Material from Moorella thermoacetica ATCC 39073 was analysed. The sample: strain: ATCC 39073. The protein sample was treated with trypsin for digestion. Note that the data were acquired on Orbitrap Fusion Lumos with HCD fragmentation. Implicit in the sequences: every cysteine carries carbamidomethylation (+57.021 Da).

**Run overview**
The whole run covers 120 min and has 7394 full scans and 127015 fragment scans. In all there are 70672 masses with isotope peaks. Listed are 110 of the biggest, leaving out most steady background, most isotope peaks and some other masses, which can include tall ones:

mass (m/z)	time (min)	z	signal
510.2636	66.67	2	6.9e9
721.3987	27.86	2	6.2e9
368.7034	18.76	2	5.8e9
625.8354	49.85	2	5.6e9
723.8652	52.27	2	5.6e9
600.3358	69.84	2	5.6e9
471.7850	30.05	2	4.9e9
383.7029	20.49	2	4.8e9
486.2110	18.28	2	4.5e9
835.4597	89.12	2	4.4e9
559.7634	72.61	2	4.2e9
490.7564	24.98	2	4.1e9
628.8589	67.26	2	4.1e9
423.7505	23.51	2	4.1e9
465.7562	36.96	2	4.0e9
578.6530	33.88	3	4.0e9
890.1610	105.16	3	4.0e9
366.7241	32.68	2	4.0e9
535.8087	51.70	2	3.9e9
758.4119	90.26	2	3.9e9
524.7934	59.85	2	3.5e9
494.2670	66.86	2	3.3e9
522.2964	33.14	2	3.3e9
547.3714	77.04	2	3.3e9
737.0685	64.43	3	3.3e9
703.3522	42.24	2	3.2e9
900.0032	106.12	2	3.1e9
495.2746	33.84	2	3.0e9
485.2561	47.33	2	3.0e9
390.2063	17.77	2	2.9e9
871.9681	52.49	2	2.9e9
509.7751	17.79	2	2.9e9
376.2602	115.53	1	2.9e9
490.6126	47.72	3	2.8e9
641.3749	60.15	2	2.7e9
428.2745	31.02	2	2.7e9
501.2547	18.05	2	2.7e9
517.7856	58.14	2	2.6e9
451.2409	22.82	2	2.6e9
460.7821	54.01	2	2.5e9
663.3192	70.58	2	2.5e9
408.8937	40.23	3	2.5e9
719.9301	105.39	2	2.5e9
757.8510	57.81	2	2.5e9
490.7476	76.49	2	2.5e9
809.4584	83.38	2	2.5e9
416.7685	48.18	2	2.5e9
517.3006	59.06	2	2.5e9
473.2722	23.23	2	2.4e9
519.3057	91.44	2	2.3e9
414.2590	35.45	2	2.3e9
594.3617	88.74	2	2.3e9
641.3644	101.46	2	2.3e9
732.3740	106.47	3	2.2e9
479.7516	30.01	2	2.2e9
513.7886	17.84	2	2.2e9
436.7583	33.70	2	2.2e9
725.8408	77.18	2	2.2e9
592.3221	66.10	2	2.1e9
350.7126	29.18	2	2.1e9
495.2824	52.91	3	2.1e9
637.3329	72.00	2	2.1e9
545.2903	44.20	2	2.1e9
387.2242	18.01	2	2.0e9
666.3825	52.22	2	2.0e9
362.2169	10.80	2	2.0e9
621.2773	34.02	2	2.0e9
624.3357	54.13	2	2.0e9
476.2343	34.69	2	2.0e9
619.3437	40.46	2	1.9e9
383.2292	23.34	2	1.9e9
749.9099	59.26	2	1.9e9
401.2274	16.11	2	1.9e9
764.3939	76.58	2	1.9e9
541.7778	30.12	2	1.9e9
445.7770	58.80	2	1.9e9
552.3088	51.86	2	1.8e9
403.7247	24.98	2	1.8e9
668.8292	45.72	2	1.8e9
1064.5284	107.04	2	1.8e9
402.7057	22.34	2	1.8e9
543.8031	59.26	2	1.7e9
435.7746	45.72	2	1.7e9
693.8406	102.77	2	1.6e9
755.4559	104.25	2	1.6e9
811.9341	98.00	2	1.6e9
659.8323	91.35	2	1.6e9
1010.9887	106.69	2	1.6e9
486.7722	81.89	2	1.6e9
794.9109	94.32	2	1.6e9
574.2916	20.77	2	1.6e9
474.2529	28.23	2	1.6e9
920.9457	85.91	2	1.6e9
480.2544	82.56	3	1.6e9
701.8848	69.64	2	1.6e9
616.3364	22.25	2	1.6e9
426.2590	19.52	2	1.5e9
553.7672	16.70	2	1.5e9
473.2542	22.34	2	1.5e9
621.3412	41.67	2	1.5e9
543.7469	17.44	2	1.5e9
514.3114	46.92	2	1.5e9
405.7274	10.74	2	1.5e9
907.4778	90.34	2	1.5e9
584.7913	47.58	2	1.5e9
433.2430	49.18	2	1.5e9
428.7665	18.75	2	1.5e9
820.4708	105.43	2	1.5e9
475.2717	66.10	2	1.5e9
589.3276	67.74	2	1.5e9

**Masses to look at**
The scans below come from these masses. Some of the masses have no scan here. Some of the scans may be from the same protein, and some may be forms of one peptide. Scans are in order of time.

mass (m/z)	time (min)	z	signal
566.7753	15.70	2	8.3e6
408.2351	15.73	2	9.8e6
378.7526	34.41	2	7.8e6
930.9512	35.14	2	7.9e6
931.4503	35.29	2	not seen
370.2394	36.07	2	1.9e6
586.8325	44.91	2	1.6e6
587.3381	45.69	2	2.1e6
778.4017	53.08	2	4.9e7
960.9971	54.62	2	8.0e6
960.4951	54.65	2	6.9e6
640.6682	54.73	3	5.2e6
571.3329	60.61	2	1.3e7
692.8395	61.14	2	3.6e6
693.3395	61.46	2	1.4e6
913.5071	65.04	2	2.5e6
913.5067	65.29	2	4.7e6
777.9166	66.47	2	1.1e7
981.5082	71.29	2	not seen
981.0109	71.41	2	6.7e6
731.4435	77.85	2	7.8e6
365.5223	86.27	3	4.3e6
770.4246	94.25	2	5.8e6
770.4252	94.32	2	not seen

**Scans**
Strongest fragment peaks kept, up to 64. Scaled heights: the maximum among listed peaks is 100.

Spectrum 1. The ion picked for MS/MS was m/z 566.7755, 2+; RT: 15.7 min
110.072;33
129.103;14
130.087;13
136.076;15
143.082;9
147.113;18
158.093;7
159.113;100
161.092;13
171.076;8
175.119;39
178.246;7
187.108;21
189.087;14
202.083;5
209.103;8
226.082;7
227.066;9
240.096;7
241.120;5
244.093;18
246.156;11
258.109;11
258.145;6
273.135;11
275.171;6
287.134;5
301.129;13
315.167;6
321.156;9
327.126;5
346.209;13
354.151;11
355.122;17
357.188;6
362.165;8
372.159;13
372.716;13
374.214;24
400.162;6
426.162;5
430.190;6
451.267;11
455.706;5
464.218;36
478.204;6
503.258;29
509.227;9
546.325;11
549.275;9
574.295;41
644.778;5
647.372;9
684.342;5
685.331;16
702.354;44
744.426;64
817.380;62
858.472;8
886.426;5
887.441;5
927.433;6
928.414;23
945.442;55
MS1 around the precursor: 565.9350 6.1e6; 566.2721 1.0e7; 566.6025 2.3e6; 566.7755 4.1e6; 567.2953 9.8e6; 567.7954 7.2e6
Likeliest peptide: SVQDQAEQAR with an M+1 precursor
P(correct): 99%
Marked peaks: 158.093 -> y_1-NH3+ | 159.113 -> a_2+ | 175.119 -> y_1+ | 187.108 -> b_2+ | 240.096 -> int. EQ-H2O | 244.093 -> int. QD | 246.156 -> y_2+ | 258.109 -> int. EQ | 315.167 -> b_3+ | 357.188 -> y_3-NH3+ | 374.214 -> y_3+ | 430.190 -> b_4+ | 464.218 -> y_8-H2O++ | 503.258 -> y_4+ | 574.295 -> y_5+ | 684.342 -> y_6-H2O+ | 685.331 -> y_6-NH3+ | 702.354 -> y_6+ | 817.380 -> y_7+ | 927.433 -> y_8-H2O+ | 928.414 -> y_8-NH3+ | 945.442 -> y_8+

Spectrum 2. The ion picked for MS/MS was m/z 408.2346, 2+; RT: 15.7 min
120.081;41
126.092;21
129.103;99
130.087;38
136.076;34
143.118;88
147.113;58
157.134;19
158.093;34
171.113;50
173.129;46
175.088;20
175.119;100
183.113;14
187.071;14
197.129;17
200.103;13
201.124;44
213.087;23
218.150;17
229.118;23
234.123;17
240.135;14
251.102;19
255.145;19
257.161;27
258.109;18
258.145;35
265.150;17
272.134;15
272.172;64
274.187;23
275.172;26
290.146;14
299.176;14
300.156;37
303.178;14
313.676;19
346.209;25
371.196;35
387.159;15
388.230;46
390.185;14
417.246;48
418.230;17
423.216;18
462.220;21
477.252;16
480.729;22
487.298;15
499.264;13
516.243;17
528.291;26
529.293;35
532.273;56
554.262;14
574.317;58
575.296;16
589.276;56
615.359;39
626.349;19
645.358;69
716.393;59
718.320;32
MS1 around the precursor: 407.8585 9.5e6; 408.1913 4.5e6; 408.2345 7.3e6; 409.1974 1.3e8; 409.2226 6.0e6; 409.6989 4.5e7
Likeliest peptide: VALDAAQK
P(correct): 99%
Marked peaks: 129.103 -> y_1-H2O+ | 130.087 -> y_1-NH3+ | 143.118 -> a_2+ | 147.113 -> y_1+ | 171.113 -> b_2+ | 257.161 -> y_2-H2O+ | 258.109 -> int. DAA | 258.145 -> y_2-NH3+ | 275.172 -> y_2+ | 300.156 -> int. ALD | 346.209 -> y_3+ | 417.246 -> y_4+ | 532.273 -> y_5+ | 645.358 -> y_6+ | 716.393 -> y_7+

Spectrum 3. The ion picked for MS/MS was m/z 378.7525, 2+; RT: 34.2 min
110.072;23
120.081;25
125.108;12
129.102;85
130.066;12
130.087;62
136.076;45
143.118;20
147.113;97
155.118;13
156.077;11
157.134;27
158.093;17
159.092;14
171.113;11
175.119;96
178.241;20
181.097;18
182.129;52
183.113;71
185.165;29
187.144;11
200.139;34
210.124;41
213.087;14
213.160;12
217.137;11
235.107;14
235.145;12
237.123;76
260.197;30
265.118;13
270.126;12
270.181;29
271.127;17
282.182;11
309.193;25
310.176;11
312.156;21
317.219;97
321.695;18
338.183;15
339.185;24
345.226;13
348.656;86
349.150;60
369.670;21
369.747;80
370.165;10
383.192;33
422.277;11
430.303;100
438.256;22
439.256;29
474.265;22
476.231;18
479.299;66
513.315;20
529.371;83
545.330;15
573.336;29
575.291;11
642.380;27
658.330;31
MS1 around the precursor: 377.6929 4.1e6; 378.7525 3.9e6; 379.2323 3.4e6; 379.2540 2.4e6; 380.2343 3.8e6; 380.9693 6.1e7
Likeliest peptide: QVVLGLK
P(correct): 99%
Marked peaks: 129.102 -> y_1-H2O+ | 130.087 -> y_1-NH3+ | 147.113 -> y_1+ | 200.139 -> a_2+ | 210.124 -> b_2-H2O+ | 260.197 -> y_2+ | 270.181 -> int. VLG | 309.193 -> b_3-H2O+ | 310.176 -> b_3-NH3+ | 317.219 -> y_3+ | 369.747 -> precursor-H2O++ | 422.277 -> b_4-H2O+ | 430.303 -> y_4+ | 479.299 -> b_5-H2O+ | 529.371 -> y_5+

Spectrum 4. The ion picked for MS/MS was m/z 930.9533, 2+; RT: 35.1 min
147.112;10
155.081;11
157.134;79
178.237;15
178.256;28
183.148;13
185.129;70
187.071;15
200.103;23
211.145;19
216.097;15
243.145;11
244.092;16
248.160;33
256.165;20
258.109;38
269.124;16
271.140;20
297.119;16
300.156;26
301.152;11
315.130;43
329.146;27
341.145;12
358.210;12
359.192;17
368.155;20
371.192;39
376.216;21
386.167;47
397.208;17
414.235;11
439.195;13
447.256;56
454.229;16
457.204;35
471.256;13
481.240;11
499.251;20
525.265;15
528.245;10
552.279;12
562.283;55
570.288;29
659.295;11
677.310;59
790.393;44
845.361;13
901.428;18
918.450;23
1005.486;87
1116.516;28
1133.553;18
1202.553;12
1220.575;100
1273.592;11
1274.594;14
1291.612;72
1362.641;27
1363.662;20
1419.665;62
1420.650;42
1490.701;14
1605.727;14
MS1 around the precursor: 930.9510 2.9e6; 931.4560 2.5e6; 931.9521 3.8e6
Likeliest peptide: ALADAGAASQSQLDDAQTK
P(correct): 99%
Marked peaks: 147.112 -> y_1+ | 157.134 -> a_2+ | 185.129 -> b_2+ | 187.071 -> int. AD | 200.103 -> int. AQ | 216.097 -> int. SQ | 244.092 -> int. DAG | 248.160 -> y_2+ | 256.165 -> b_3+ | 258.109 -> int. ADA | 271.140 -> int. AGAA | 300.156 -> int. LAD | 301.152 -> int. AQT | 315.130 -> int. DAQ | 358.210 -> y_3-H2O+ | 359.192 -> y_3-NH3+ | 371.192 -> b_4+ | 376.216 -> y_3+ | 447.256 -> y_4+ | 471.256 -> a_6+ | 481.240 -> b_6-H2O+ | 499.251 -> b_6+ | 552.279 -> b_7-H2O+ | 562.283 -> y_5+ | 570.288 -> b_7+ | 659.295 -> y_6-H2O+ | 677.310 -> y_6+ | 790.393 -> y_7+ | 901.428 -> y_8-NH3+ | 918.450 -> y_8+ | 1005.486 -> y_9+ | 1116.516 -> y_10-NH3+ | 1133.553 -> y_10+ | 1220.575 -> y_11+ | 1273.592 -> y_12-H2O+ | 1274.594 -> y_12-NH3+ | 1291.612 -> y_12+ | 1362.641 -> y_13+ | 1419.665 -> y_14+ | 1490.701 -> y_15+ | 1605.727 -> y_16+

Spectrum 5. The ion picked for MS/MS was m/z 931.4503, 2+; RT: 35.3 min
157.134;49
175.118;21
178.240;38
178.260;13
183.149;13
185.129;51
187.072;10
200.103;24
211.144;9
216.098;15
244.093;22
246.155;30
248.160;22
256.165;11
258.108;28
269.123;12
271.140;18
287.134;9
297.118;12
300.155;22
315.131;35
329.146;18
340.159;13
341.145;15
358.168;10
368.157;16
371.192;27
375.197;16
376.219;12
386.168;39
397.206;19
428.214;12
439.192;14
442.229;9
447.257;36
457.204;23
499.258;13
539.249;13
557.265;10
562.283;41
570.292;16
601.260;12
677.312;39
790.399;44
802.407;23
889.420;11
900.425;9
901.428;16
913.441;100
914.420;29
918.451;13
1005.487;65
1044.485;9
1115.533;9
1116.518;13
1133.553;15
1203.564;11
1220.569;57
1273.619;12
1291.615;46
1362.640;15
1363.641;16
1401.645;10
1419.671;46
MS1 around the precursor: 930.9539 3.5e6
Likeliest peptide: ALADAGAASQSQLDDAQTK with an M+1 precursor
P(correct): 99%
Marked peaks: 157.134 -> a_2+ | 185.129 -> b_2+ | 187.072 -> int. AD | 200.103 -> int. AQ | 216.098 -> int. SQ | 244.093 -> int. DAG | 248.160 -> y_2+ | 256.165 -> b_3+ | 258.108 -> int. ADA | 269.123 -> int. ASQ-H2O | 271.140 -> int. AGAA | 287.134 -> int. ASQ | 300.155 -> int. LAD | 315.131 -> int. DAQ | 371.192 -> b_4+ | 376.219 -> y_3+ | 442.229 -> b_5+ | 447.257 -> y_4+ | 499.258 -> b_6+ | 562.283 -> y_5+ | 570.292 -> b_7+ | 677.312 -> y_6+ | 790.399 -> y_7+ | 901.428 -> y_8-NH3+ | 918.451 -> y_8+ | 1005.487 -> y_9+ | 1115.533 -> y_10-H2O+ | 1116.518 -> y_10-NH3+ | 1133.553 -> y_10+ | 1203.564 -> y_11-NH3+ | 1220.569 -> y_11+ | 1273.619 -> y_12-H2O+ | 1291.615 -> y_12+ | 1362.640 -> y_13+ | 1363.641 -> y_13+ isotope | 1401.645 -> y_14-H2O+ | 1419.671 -> y_14+

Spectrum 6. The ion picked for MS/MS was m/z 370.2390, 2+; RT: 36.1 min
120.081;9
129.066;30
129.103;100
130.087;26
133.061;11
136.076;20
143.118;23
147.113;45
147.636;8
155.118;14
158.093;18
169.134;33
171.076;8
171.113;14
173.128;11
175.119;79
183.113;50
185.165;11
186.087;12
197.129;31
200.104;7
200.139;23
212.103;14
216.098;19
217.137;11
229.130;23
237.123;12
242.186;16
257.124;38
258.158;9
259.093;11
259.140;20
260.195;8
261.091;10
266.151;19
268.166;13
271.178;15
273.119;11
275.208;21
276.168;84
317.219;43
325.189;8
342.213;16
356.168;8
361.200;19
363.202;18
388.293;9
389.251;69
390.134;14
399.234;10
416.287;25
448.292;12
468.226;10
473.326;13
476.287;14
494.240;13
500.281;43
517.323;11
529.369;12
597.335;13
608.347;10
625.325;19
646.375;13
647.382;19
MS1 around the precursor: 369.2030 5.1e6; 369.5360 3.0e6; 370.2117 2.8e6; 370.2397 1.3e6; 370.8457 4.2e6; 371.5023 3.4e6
Against scan 3, the neutral mass is about 17.03 Da lighter. The peaks in common include scan 3's y_1+, y_2+, y_3+ and y_5+.
Likeliest peptide: [Gln->pyro-Glu]-QVVLGLK
P(correct): 90%
Marked peaks: 129.103 -> y_1-H2O+ | 130.087 -> y_1-NH3+ | 147.113 -> y_1+ | 183.113 -> a_2+ | 242.186 -> y_2-H2O+ | 260.195 -> y_2+ | 317.219 -> y_3+ | 529.369 -> y_5+

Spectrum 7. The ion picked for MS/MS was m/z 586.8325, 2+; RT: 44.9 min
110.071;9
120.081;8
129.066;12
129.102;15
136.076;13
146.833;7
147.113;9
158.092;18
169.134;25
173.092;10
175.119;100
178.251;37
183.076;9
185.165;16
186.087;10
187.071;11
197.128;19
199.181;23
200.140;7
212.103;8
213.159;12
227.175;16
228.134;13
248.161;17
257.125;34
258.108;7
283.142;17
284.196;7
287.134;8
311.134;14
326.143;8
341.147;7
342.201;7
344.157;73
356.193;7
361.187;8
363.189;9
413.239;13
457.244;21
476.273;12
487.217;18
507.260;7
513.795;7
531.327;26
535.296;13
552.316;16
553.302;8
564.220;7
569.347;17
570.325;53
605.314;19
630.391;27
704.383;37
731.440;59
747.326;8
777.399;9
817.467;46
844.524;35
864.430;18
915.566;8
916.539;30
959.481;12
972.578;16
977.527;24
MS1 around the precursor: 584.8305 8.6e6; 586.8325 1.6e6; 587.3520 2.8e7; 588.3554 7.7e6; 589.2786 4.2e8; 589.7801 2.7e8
Likeliest peptide: AGQVLVEIDTK
P(correct): 99%
Marked peaks: 129.066 -> b_2+ | 129.102 -> y_1-H2O+ | 147.113 -> y_1+ | 248.161 -> y_2+ | 257.125 -> b_3+ | 342.201 -> int. LVE | 356.193 -> b_4+ | 363.189 -> y_3+ | 476.273 -> y_4+ | 513.795 -> y_9-H2O++ | 605.314 -> y_5+ | 704.383 -> y_6+ | 817.467 -> y_7+ | 916.539 -> y_8+

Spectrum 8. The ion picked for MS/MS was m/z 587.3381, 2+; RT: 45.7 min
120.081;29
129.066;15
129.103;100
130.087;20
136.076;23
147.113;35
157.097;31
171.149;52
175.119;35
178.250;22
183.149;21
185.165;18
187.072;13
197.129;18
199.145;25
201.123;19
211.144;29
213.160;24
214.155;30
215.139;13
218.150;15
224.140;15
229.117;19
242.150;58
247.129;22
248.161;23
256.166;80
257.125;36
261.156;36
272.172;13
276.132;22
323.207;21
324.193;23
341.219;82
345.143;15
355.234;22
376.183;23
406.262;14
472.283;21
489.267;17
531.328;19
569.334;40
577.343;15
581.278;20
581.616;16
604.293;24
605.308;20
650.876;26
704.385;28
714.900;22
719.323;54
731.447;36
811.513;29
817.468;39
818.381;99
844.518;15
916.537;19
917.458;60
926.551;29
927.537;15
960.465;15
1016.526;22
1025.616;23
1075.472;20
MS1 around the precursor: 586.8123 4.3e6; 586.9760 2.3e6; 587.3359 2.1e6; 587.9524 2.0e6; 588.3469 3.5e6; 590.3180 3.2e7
Likeliest peptide: AGQVLVEIDTK with an M+1 precursor
P(correct): 90%
Marked peaks: 129.066 -> b_2+ | 129.103 -> y_1-H2O+ | 130.087 -> y_1-NH3+ | 147.113 -> y_1+ | 248.161 -> y_2+ | 257.125 -> b_3+ | 704.385 -> y_6+ | 817.468 -> y_7+ | 916.537 -> y_8+

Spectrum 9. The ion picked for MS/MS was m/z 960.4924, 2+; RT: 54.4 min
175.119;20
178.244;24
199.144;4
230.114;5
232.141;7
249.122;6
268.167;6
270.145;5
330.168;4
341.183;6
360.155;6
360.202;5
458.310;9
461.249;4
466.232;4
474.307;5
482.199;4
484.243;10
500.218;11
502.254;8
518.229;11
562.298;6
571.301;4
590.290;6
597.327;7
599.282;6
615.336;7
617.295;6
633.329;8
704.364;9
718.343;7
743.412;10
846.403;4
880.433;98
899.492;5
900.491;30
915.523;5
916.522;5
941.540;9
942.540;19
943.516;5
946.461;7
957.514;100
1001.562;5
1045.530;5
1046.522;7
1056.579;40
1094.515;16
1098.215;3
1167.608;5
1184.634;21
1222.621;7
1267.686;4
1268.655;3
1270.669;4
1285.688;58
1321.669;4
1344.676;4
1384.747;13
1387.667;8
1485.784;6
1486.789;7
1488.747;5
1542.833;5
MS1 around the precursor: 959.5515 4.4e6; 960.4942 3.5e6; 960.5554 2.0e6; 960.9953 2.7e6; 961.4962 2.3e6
Likeliest peptide: EFTGTVTQVGPVAATTGQR
P(correct): 99%
Marked peaks: 175.119 -> y_1+ | 230.114 -> int. TQ | 249.122 -> a_2+ | 268.167 -> int. PVA | 360.155 -> b_3-H2O+ | 360.202 -> y_3+ | 461.249 -> y_4+ | 518.229 -> b_5-H2O+ | 562.298 -> y_5+ | 617.295 -> b_6-H2O+ | 633.329 -> y_6+ | 704.364 -> y_7+ | 718.343 -> b_7-H2O+ | 743.412 -> y_15++ | 846.403 -> b_8-H2O+ | 900.491 -> y_9+ | 946.461 -> b_9-NH3+ | 957.514 -> y_10+ | 1056.579 -> y_11+ | 1167.608 -> y_12-NH3+ | 1184.634 -> y_12+ | 1267.686 -> y_13-H2O+ | 1268.655 -> y_13-NH3+ | 1285.688 -> y_13+ | 1384.747 -> y_14+ | 1485.784 -> y_15+ | 1486.789 -> y_15+ isotope | 1542.833 -> y_16+

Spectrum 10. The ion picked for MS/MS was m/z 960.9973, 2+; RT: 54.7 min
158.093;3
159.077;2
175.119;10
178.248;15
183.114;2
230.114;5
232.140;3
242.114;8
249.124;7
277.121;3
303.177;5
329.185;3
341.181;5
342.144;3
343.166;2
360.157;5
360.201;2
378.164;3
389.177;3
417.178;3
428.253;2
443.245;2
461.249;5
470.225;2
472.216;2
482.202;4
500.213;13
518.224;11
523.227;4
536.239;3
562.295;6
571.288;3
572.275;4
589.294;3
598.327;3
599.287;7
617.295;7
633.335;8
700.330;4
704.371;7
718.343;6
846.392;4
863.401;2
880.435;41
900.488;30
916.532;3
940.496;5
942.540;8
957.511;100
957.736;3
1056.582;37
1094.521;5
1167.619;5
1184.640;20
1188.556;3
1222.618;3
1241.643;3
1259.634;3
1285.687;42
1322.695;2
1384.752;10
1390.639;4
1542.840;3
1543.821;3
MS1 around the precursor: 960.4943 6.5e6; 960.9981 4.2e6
Likeliest peptide: EFTGTVTQVGPVAATTGQR with an M+1 precursor
P(correct): 99%
Marked peaks: 158.093 -> y_1-NH3+ | 159.077 -> int. TG | 175.119 -> y_1+ | 230.114 -> int. TQ | 249.124 -> a_2+ | 277.121 -> b_2+ | 303.177 -> y_2+ | 329.185 -> int. VTQ | 343.166 -> y_3-NH3+ | 360.157 -> b_3-H2O+ | 360.201 -> y_3+ | 378.164 -> b_3+ | 417.178 -> b_4-H2O+ | 428.253 -> int. VTQV | 443.245 -> y_4-H2O+ | 461.249 -> y_4+ | 518.224 -> b_5-H2O+ | 536.239 -> b_5+ | 562.295 -> y_5+ | 617.295 -> b_6-H2O+ | 633.335 -> y_6+ | 704.371 -> y_7+ | 718.343 -> b_7-H2O+ | 846.392 -> b_8-H2O+ | 900.488 -> y_9+ | 940.496 -> y_10-NH3+ | 957.511 -> y_10+ | 1056.582 -> y_11+ | 1167.619 -> y_12-NH3+ | 1184.640 -> y_12+ | 1285.687 -> y_13+ | 1384.752 -> y_14+ | 1542.840 -> y_16+

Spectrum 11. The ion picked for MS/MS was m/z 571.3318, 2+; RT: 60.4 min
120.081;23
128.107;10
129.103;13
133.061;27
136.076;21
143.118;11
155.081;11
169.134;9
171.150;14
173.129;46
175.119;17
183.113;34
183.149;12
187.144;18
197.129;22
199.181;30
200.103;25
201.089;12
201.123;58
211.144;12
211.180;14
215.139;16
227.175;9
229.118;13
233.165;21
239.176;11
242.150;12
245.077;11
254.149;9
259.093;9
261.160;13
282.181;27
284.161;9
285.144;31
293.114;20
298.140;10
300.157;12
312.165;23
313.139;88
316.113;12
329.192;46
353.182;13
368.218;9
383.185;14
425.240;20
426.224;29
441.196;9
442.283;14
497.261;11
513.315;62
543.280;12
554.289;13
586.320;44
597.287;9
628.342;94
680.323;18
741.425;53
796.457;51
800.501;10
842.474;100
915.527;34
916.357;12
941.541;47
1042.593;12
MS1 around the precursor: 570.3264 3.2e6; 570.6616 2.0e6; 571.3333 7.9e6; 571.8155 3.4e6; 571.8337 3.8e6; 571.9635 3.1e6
Likeliest peptide: VTVTLDALPGR
P(correct): 99%
Marked peaks: 155.081 -> int. PG | 173.129 -> a_2+ | 175.119 -> y_1+ | 183.113 -> b_2-H2O+ | 183.149 -> int. LP-CO | 187.144 -> int. TL-CO | 197.129 -> int. TL-H2O | 201.123 -> b_2+ | 211.144 -> int. LP | 215.139 -> int. TL | 229.118 -> int. LD | 282.181 -> b_3-H2O+ | 300.157 -> int. LDA | 312.165 -> y_3-NH3+ | 329.192 -> y_3+ | 513.315 -> y_5+ | 628.342 -> y_6+ | 741.425 -> y_7+ | 842.474 -> y_8+ | 941.541 -> y_9+ | 1042.593 -> y_10+

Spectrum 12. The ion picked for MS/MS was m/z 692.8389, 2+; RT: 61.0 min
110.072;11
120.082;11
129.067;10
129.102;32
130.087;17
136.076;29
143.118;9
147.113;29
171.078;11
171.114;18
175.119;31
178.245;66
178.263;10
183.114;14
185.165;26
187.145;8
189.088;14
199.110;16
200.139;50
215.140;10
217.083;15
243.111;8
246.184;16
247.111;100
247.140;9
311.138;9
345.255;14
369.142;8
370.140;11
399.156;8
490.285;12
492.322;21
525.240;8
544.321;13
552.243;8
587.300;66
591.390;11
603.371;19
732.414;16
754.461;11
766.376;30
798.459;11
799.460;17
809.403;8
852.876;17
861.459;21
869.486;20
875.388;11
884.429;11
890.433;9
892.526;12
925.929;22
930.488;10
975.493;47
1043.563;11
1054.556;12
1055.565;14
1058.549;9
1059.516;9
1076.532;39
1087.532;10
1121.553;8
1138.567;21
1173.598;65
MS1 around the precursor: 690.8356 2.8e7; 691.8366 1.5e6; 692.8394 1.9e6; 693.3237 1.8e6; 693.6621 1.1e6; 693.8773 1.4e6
Likeliest peptide: TDNGQDYVFVVK
P(correct): 99%
Marked peaks: 120.082 -> immonium F | 129.102 -> y_1-H2O+ | 130.087 -> y_1-NH3+ | 136.076 -> immonium Y | 147.113 -> y_1+ | 189.088 -> a_2+ | 217.083 -> b_2+ | 246.184 -> y_2+ | 345.255 -> y_3+ | 370.140 -> b_4-H2O+ | 492.322 -> y_4+ | 591.390 -> y_5+ | 754.461 -> y_6+ | 869.486 -> y_7+ | 1054.556 -> y_9+ | 1055.565 -> y_9+ isotope

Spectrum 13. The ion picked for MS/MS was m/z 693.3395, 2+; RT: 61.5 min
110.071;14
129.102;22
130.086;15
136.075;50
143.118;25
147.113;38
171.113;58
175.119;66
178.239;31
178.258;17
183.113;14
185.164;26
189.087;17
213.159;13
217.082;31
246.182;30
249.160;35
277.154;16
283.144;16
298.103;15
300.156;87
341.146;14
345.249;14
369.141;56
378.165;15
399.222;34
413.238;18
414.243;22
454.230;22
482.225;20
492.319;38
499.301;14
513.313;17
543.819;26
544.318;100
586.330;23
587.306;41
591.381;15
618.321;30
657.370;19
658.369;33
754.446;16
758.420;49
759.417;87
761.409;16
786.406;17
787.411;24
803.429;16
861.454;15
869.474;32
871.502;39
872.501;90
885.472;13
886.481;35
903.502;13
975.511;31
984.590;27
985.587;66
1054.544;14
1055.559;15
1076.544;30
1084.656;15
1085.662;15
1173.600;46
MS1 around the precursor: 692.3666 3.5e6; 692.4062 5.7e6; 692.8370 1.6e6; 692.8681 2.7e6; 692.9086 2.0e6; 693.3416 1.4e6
Likeliest peptide: TDNGQDYVFVVK with an M+1 precursor
P(correct): 70%
Other candidates: TDN[Deamidated]GQDYVFVVK (confidence 25%)
Marked peaks for the leading candidate: 129.102 -> y_1-H2O+ | 130.086 -> y_1-NH3+ | 136.075 -> immonium Y | 147.113 -> y_1+ | 189.087 -> a_2+ | 217.082 -> b_2+ | 246.182 -> y_2+ | 345.249 -> y_3+ | 492.319 -> y_4+ | 591.381 -> y_5+ | 754.446 -> y_6+ | 869.474 -> y_7+ | 1054.544 -> y_9+

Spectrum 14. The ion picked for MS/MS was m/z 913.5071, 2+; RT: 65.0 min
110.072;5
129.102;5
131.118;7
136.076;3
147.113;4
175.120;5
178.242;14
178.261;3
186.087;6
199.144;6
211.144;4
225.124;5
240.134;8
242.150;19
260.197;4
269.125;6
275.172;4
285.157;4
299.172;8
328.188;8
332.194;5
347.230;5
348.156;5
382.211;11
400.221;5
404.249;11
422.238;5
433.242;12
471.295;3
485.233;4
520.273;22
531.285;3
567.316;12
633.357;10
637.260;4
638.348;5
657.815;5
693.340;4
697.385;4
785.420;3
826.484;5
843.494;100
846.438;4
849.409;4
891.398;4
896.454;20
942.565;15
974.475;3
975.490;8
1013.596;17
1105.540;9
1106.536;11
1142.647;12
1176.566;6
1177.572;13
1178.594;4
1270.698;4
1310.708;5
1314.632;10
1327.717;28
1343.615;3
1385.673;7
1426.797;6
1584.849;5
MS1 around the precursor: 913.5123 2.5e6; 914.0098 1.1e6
Likeliest peptide: LQGTVGQEAVPLLSTGQK
P(correct): 99%
Marked peaks: 129.102 -> y_1-H2O+ | 147.113 -> y_1+ | 186.087 -> int. QG | 211.144 -> int. PL | 225.124 -> b_2-NH3+ | 242.150 -> b_2+ | 275.172 -> y_2+ | 285.157 -> int. VGQ | 299.172 -> b_3+ | 332.194 -> y_3+ | 382.211 -> b_4-H2O+ | 400.221 -> b_4+ | 433.242 -> y_4+ | 520.273 -> y_5+ | 633.357 -> y_6+ | 843.494 -> y_8+ | 942.565 -> y_9+ | 1013.596 -> y_10+ | 1142.647 -> y_11+ | 1270.698 -> y_12+ | 1310.708 -> y_13-NH3+ | 1327.717 -> y_13+ | 1426.797 -> y_14+ | 1584.849 -> y_16+

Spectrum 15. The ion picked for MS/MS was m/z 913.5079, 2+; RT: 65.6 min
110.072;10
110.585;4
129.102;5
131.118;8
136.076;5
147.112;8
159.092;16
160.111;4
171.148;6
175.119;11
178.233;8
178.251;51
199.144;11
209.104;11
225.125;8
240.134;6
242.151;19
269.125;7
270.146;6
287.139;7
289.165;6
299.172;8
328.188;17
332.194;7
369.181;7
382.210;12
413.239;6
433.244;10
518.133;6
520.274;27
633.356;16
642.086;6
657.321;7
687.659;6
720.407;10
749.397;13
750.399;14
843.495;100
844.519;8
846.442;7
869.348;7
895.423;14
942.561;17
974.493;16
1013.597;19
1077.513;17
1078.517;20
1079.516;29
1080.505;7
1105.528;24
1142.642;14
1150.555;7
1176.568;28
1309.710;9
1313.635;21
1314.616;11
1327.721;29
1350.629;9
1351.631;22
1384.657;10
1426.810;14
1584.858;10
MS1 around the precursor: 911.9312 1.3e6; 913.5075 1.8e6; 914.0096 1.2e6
Same precursor as scan 14. Shared peaks include scan 14's y_5+, y_6+, y_8+, y_9+, y_10+, y_11+, y_13+ and y_16+.
Likeliest peptide: LQGTVGQEAVPLLSTGQK
P(correct): 99%
Marked peaks: 129.102 -> y_1-H2O+ | 147.112 -> y_1+ | 225.125 -> b_2-NH3+ | 242.151 -> b_2+ | 299.172 -> b_3+ | 332.194 -> y_3+ | 382.210 -> b_4-H2O+ | 433.244 -> y_4+ | 520.274 -> y_5+ | 633.356 -> y_6+ | 843.495 -> y_8+ | 942.561 -> y_9+ | 1013.597 -> y_10+ | 1142.642 -> y_11+ | 1309.710 -> y_13-H2O+ | 1327.721 -> y_13+ | 1584.858 -> y_16+

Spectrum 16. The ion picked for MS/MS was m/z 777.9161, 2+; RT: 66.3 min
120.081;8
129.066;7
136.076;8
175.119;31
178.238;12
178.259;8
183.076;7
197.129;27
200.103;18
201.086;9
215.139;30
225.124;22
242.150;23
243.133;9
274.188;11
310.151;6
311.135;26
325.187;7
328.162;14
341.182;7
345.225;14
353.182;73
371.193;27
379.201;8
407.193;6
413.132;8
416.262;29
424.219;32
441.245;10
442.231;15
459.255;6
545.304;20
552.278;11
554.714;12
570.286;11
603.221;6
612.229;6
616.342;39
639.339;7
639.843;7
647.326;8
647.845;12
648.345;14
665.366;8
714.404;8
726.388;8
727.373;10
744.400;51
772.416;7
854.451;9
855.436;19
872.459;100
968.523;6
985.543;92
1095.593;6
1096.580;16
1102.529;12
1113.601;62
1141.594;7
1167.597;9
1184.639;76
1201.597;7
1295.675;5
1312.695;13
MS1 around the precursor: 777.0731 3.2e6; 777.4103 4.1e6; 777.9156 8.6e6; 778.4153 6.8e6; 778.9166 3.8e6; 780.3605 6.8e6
Likeliest peptide: ELQAQLQQAEAAVR
P(correct): 99%
Marked peaks: 175.119 -> y_1+ | 183.076 -> int. AE-H2O | 200.103 -> int. QA | 201.086 -> int. AE | 215.139 -> a_2+ | 225.124 -> b_2-H2O+ | 242.150 -> int. LQ | 243.133 -> b_2+ | 274.188 -> y_2+ | 328.162 -> int. QAQ | 345.225 -> y_3+ | 353.182 -> b_3-H2O+ | 371.193 -> b_3+ | 416.262 -> y_4+ | 424.219 -> b_4-H2O+ | 441.245 -> int. LQAQ | 442.231 -> b_4+ | 545.304 -> y_5+ | 552.278 -> b_5-H2O+ | 570.286 -> b_5+ | 616.342 -> y_6+ | 647.845 -> y_12-H2O++ | 648.345 -> y_12-NH3++ | 665.366 -> b_6-H2O+ | 726.388 -> y_7-H2O+ | 727.373 -> y_7-NH3+ | 744.400 -> y_7+ | 854.451 -> y_8-H2O+ | 855.436 -> y_8-NH3+ | 872.459 -> y_8+ | 968.523 -> y_9-NH3+ | 985.543 -> y_9+ | 1095.593 -> y_10-H2O+ | 1096.580 -> y_10-NH3+ | 1113.601 -> y_10+ | 1184.639 -> y_11+ | 1295.675 -> y_12-NH3+ | 1312.695 -> y_12+

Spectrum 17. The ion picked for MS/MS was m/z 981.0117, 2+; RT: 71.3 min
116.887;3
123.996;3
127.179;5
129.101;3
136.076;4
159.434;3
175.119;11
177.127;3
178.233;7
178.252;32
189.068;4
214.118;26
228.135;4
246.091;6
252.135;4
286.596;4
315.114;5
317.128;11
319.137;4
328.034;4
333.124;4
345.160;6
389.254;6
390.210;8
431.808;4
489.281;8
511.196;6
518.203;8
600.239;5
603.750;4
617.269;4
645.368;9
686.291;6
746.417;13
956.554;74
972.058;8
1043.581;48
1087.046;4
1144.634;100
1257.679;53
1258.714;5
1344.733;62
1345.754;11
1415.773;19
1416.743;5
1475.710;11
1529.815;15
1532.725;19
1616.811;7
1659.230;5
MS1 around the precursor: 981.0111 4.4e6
Likeliest peptide: VNMSNASITSPITGVVTNR
P(correct): 99%
Marked peaks: 175.119 -> y_1+ | 214.118 -> b_2+ | 246.091 -> int. NM | 315.114 -> int. NMS-H2O | 333.124 -> int. NMS | 345.160 -> b_3+ | 390.210 -> y_3+ | 489.281 -> y_4+ | 600.239 -> b_6-NH3+ | 617.269 -> b_6+ | 645.368 -> y_6+ | 686.291 -> b_7-H2O+ | 746.417 -> y_7+ | 956.554 -> y_9+ | 1043.581 -> y_10+ | 1144.634 -> y_11+ | 1415.773 -> y_14+ | 1529.815 -> y_15+

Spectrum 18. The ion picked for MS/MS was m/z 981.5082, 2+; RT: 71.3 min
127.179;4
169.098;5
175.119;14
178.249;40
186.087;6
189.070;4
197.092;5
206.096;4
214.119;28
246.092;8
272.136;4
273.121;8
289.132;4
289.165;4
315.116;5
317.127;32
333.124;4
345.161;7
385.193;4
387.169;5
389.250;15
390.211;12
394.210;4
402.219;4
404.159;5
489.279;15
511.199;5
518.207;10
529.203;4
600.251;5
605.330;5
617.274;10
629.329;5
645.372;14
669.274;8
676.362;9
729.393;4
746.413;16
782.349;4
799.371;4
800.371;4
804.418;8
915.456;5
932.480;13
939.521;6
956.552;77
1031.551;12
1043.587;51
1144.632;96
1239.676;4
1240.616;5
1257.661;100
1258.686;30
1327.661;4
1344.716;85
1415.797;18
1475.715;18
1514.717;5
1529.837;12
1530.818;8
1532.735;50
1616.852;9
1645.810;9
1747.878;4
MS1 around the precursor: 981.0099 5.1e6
Likeliest peptide: VNMSNASITSPITGVVTNR with an M+1 precursor
P(correct): 99%
Marked peaks: 175.119 -> y_1+ | 186.087 -> int. NA | 197.092 -> b_2-NH3+ | 214.119 -> b_2+ | 246.092 -> int. NM | 272.136 -> y_2-NH3+ | 273.121 -> int. SNA | 289.165 -> y_2+ | 333.124 -> int. NMS | 345.161 -> b_3+ | 390.211 -> y_3+ | 404.159 -> int. MSNA | 489.279 -> y_4+ | 529.203 -> b_5-NH3+ | 600.251 -> b_6-NH3+ | 617.274 -> b_6+ | 645.372 -> y_6+ | 729.393 -> y_7-NH3+ | 746.413 -> y_7+ | 799.371 -> b_8-H2O+ | 800.371 -> b_8-NH3+ | 939.521 -> y_9-NH3+ | 956.552 -> y_9+ | 1043.587 -> y_10+ | 1144.632 -> y_11+ | 1415.797 -> y_14+ | 1529.837 -> y_15+ | 1616.852 -> y_16+ | 1747.878 -> y_17+

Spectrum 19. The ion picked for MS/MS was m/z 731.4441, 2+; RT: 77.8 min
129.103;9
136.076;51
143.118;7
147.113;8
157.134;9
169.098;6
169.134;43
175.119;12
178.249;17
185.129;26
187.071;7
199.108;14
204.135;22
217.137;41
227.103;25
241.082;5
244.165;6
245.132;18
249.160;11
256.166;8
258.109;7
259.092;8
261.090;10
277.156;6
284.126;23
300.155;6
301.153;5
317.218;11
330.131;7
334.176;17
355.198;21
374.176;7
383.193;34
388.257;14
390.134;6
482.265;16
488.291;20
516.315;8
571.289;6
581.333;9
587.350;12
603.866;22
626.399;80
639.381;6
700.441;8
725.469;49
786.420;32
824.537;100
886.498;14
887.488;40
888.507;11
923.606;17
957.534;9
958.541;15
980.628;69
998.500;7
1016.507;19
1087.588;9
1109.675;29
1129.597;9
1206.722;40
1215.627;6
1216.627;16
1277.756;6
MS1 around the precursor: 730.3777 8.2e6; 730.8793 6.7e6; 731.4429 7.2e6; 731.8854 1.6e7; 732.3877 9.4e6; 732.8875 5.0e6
Likeliest peptide: LAAPEGVVVPLAAVR
P(correct): 99%
Marked peaks: 157.134 -> a_2+ | 169.098 -> int. AP | 175.119 -> y_1+ | 185.129 -> b_2+ | 187.071 -> int. EG | 199.108 -> int. PE-CO | 227.103 -> int. PE | 256.166 -> b_3+ | 284.126 -> int. PEG | 383.193 -> int. PEGV | 482.265 -> b_5+ | 581.333 -> int. PEGVVV | 603.866 -> y_12++ | 626.399 -> y_6+ | 639.381 -> y_13++ | 725.469 -> y_7+ | 824.537 -> y_8+ | 923.606 -> y_9+ | 980.628 -> y_10+ | 1109.675 -> y_11+ | 1206.722 -> y_12+ | 1277.756 -> y_13+
Further peaks fit a co-eluting peptide: LMEEAGELAQAIGK (2+), giving 147.113 -> y_1+ | 204.135 -> y_2+ | 245.132 -> b_2+ | 317.218 -> y_3+ | 374.176 -> b_3+ | 388.257 -> y_4+ | 516.315 -> y_5+ | 587.350 -> y_6+ | 700.441 -> y_7+ | 886.498 -> y_9+ | 957.534 -> y_10+ | 1215.627 -> y_12+

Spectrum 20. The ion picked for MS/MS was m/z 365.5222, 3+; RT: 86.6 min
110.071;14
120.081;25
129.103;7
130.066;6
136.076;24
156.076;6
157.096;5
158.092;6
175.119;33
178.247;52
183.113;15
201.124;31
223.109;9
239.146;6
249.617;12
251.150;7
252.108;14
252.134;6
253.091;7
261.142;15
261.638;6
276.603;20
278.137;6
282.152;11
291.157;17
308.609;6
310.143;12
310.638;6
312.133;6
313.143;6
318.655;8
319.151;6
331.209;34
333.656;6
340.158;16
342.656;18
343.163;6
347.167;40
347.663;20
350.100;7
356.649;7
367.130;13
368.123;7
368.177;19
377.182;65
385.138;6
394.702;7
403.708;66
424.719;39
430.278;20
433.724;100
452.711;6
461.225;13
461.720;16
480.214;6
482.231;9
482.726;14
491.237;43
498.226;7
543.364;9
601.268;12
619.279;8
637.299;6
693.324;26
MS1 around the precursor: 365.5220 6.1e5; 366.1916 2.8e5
Likeliest peptide: unassigned

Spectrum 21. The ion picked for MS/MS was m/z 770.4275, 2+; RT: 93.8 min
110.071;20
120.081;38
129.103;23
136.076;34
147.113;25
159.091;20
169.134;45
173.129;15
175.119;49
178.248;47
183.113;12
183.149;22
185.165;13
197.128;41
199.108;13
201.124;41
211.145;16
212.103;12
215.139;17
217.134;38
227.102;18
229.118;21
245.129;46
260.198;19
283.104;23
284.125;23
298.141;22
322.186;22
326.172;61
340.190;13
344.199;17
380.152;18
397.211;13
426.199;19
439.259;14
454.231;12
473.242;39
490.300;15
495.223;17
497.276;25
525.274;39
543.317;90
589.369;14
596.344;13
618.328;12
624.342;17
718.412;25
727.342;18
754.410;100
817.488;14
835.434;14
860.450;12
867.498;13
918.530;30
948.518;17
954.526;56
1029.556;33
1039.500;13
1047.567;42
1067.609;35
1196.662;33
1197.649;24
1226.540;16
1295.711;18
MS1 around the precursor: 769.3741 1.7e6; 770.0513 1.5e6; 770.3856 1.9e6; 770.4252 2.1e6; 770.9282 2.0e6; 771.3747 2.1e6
Likeliest peptide: FPVEISLPNPGELK
P(correct): 99%
Marked peaks: 120.081 -> immonium F | 129.103 -> y_1-H2O+ | 147.113 -> y_1+ | 217.134 -> a_2+ | 245.129 -> b_2+ | 260.198 -> y_2+ | 284.125 -> int. PGE | 326.172 -> int. PVE | 344.199 -> b_3+ | 397.211 -> int. PGEL | 439.259 -> int. PVEI | 473.242 -> b_4+ | 495.223 -> int. PNPGE | 543.317 -> y_5+ | 754.410 -> y_7+ | 867.498 -> y_8+ | 954.526 -> y_9+ | 1067.609 -> y_10+ | 1196.662 -> y_11+ | 1295.711 -> y_12+

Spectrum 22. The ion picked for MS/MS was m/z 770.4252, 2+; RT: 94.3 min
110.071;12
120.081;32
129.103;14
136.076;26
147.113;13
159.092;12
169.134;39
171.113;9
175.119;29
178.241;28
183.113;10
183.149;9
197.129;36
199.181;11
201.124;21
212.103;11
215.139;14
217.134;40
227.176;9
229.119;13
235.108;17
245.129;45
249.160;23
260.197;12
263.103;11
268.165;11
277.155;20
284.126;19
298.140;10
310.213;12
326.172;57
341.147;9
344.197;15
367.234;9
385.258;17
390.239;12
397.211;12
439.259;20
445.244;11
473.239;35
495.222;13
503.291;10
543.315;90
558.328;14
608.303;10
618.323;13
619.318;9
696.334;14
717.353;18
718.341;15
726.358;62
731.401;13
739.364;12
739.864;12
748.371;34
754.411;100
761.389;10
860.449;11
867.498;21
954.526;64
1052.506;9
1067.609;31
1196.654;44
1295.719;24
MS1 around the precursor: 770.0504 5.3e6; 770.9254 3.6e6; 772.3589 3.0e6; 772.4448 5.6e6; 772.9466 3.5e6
Same precursor as scan 21 and at about the same time. Shared peaks include scan 21's y_2+, y_5+, y_7+, y_8+, y_9+, y_10+, y_11+ and y_12+.
Likeliest peptide: FPVEISLPNPGELK
P(correct): 99%
Marked peaks: 120.081 -> immonium F | 129.103 -> y_1-H2O+ | 147.113 -> y_1+ | 217.134 -> a_2+ | 245.129 -> b_2+ | 260.197 -> y_2+ | 284.126 -> int. PGE | 326.172 -> int. PVE | 344.197 -> b_3+ | 397.211 -> int. PGEL | 439.259 -> int. PVEI | 445.244 -> a_4+ | 473.239 -> b_4+ | 495.222 -> int. PNPGE | 543.315 -> y_5+ | 608.303 -> int. PNPGEL | 754.411 -> y_7+ | 867.498 -> y_8+ | 954.526 -> y_9+ | 1067.609 -> y_10+ | 1196.654 -> y_11+ | 1295.719 -> y_12+

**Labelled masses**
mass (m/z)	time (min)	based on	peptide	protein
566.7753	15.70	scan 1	SVQDQAEQAR with an M+1 precursor	Secretion protein HlyD (Q2RG30)
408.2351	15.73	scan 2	VALDAAQK	Secretion protein HlyD (Q2RG30)
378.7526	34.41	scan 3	QVVLGLK	Secretion protein HlyD (Q2RG30)
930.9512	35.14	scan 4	ALADAGAASQSQLDDAQTK	Secretion protein HlyD (Q2RG30)
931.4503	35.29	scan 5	ALADAGAASQSQLDDAQTK with an M+1 precursor	Secretion protein HlyD (Q2RG30)
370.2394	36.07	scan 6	[Gln->pyro-Glu]-QVVLGLK	Secretion protein HlyD (Q2RG30)
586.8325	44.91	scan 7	AGQVLVEIDTK	Secretion protein HlyD (Q2RG30)
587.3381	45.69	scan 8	AGQVLVEIDTK with an M+1 precursor	Secretion protein HlyD (Q2RG30)
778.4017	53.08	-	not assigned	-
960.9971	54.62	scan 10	EFTGTVTQVGPVAATTGQR with an M+1 precursor	Secretion protein HlyD (Q2RG30)
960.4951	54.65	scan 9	EFTGTVTQVGPVAATTGQR	Secretion protein HlyD (Q2RG30)
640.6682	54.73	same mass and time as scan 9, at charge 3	EFTGTVTQVGPVAATTGQR	Secretion protein HlyD (Q2RG30)
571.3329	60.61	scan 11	VTVTLDALPGR	Secretion protein HlyD (Q2RG30)
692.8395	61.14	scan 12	TDNGQDYVFVVK	Secretion protein HlyD (Q2RG30)
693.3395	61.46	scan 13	TDNGQDYVFVVK with an M+1 precursor (uncertain)	Secretion protein HlyD (Q2RG30)
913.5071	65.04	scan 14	LQGTVGQEAVPLLSTGQK	Secretion protein HlyD (Q2RG30)
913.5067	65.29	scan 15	LQGTVGQEAVPLLSTGQK	Secretion protein HlyD (Q2RG30)
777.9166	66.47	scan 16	ELQAQLQQAEAAVR	Secretion protein HlyD (Q2RG30)
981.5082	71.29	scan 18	VNMSNASITSPITGVVTNR with an M+1 precursor	Secretion protein HlyD (Q2RG30)
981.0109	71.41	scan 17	VNMSNASITSPITGVVTNR	Secretion protein HlyD (Q2RG30)
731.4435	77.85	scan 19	LAAPEGVVVPLAAVR	Secretion protein HlyD (Q2RG30)
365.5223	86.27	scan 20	not assigned	-
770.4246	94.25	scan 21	FPVEISLPNPGELK	Secretion protein HlyD (Q2RG30)
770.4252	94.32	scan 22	FPVEISLPNPGELK	Secretion protein HlyD (Q2RG30)

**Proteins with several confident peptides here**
- Scans 1, 2, 3, 4, 5, 6, 7, 8, 9, 10, 11, 12, 13, 14, 15, 16, 17, 18, 19, 21 and 22: 13 peptides of Secretion protein HlyD (Moth_2322, Q2RG30). These scans cover residues 85-119, 134-141, 148-166, 208-226, 253-314, 325-351 and 359-365 of its 399 residues.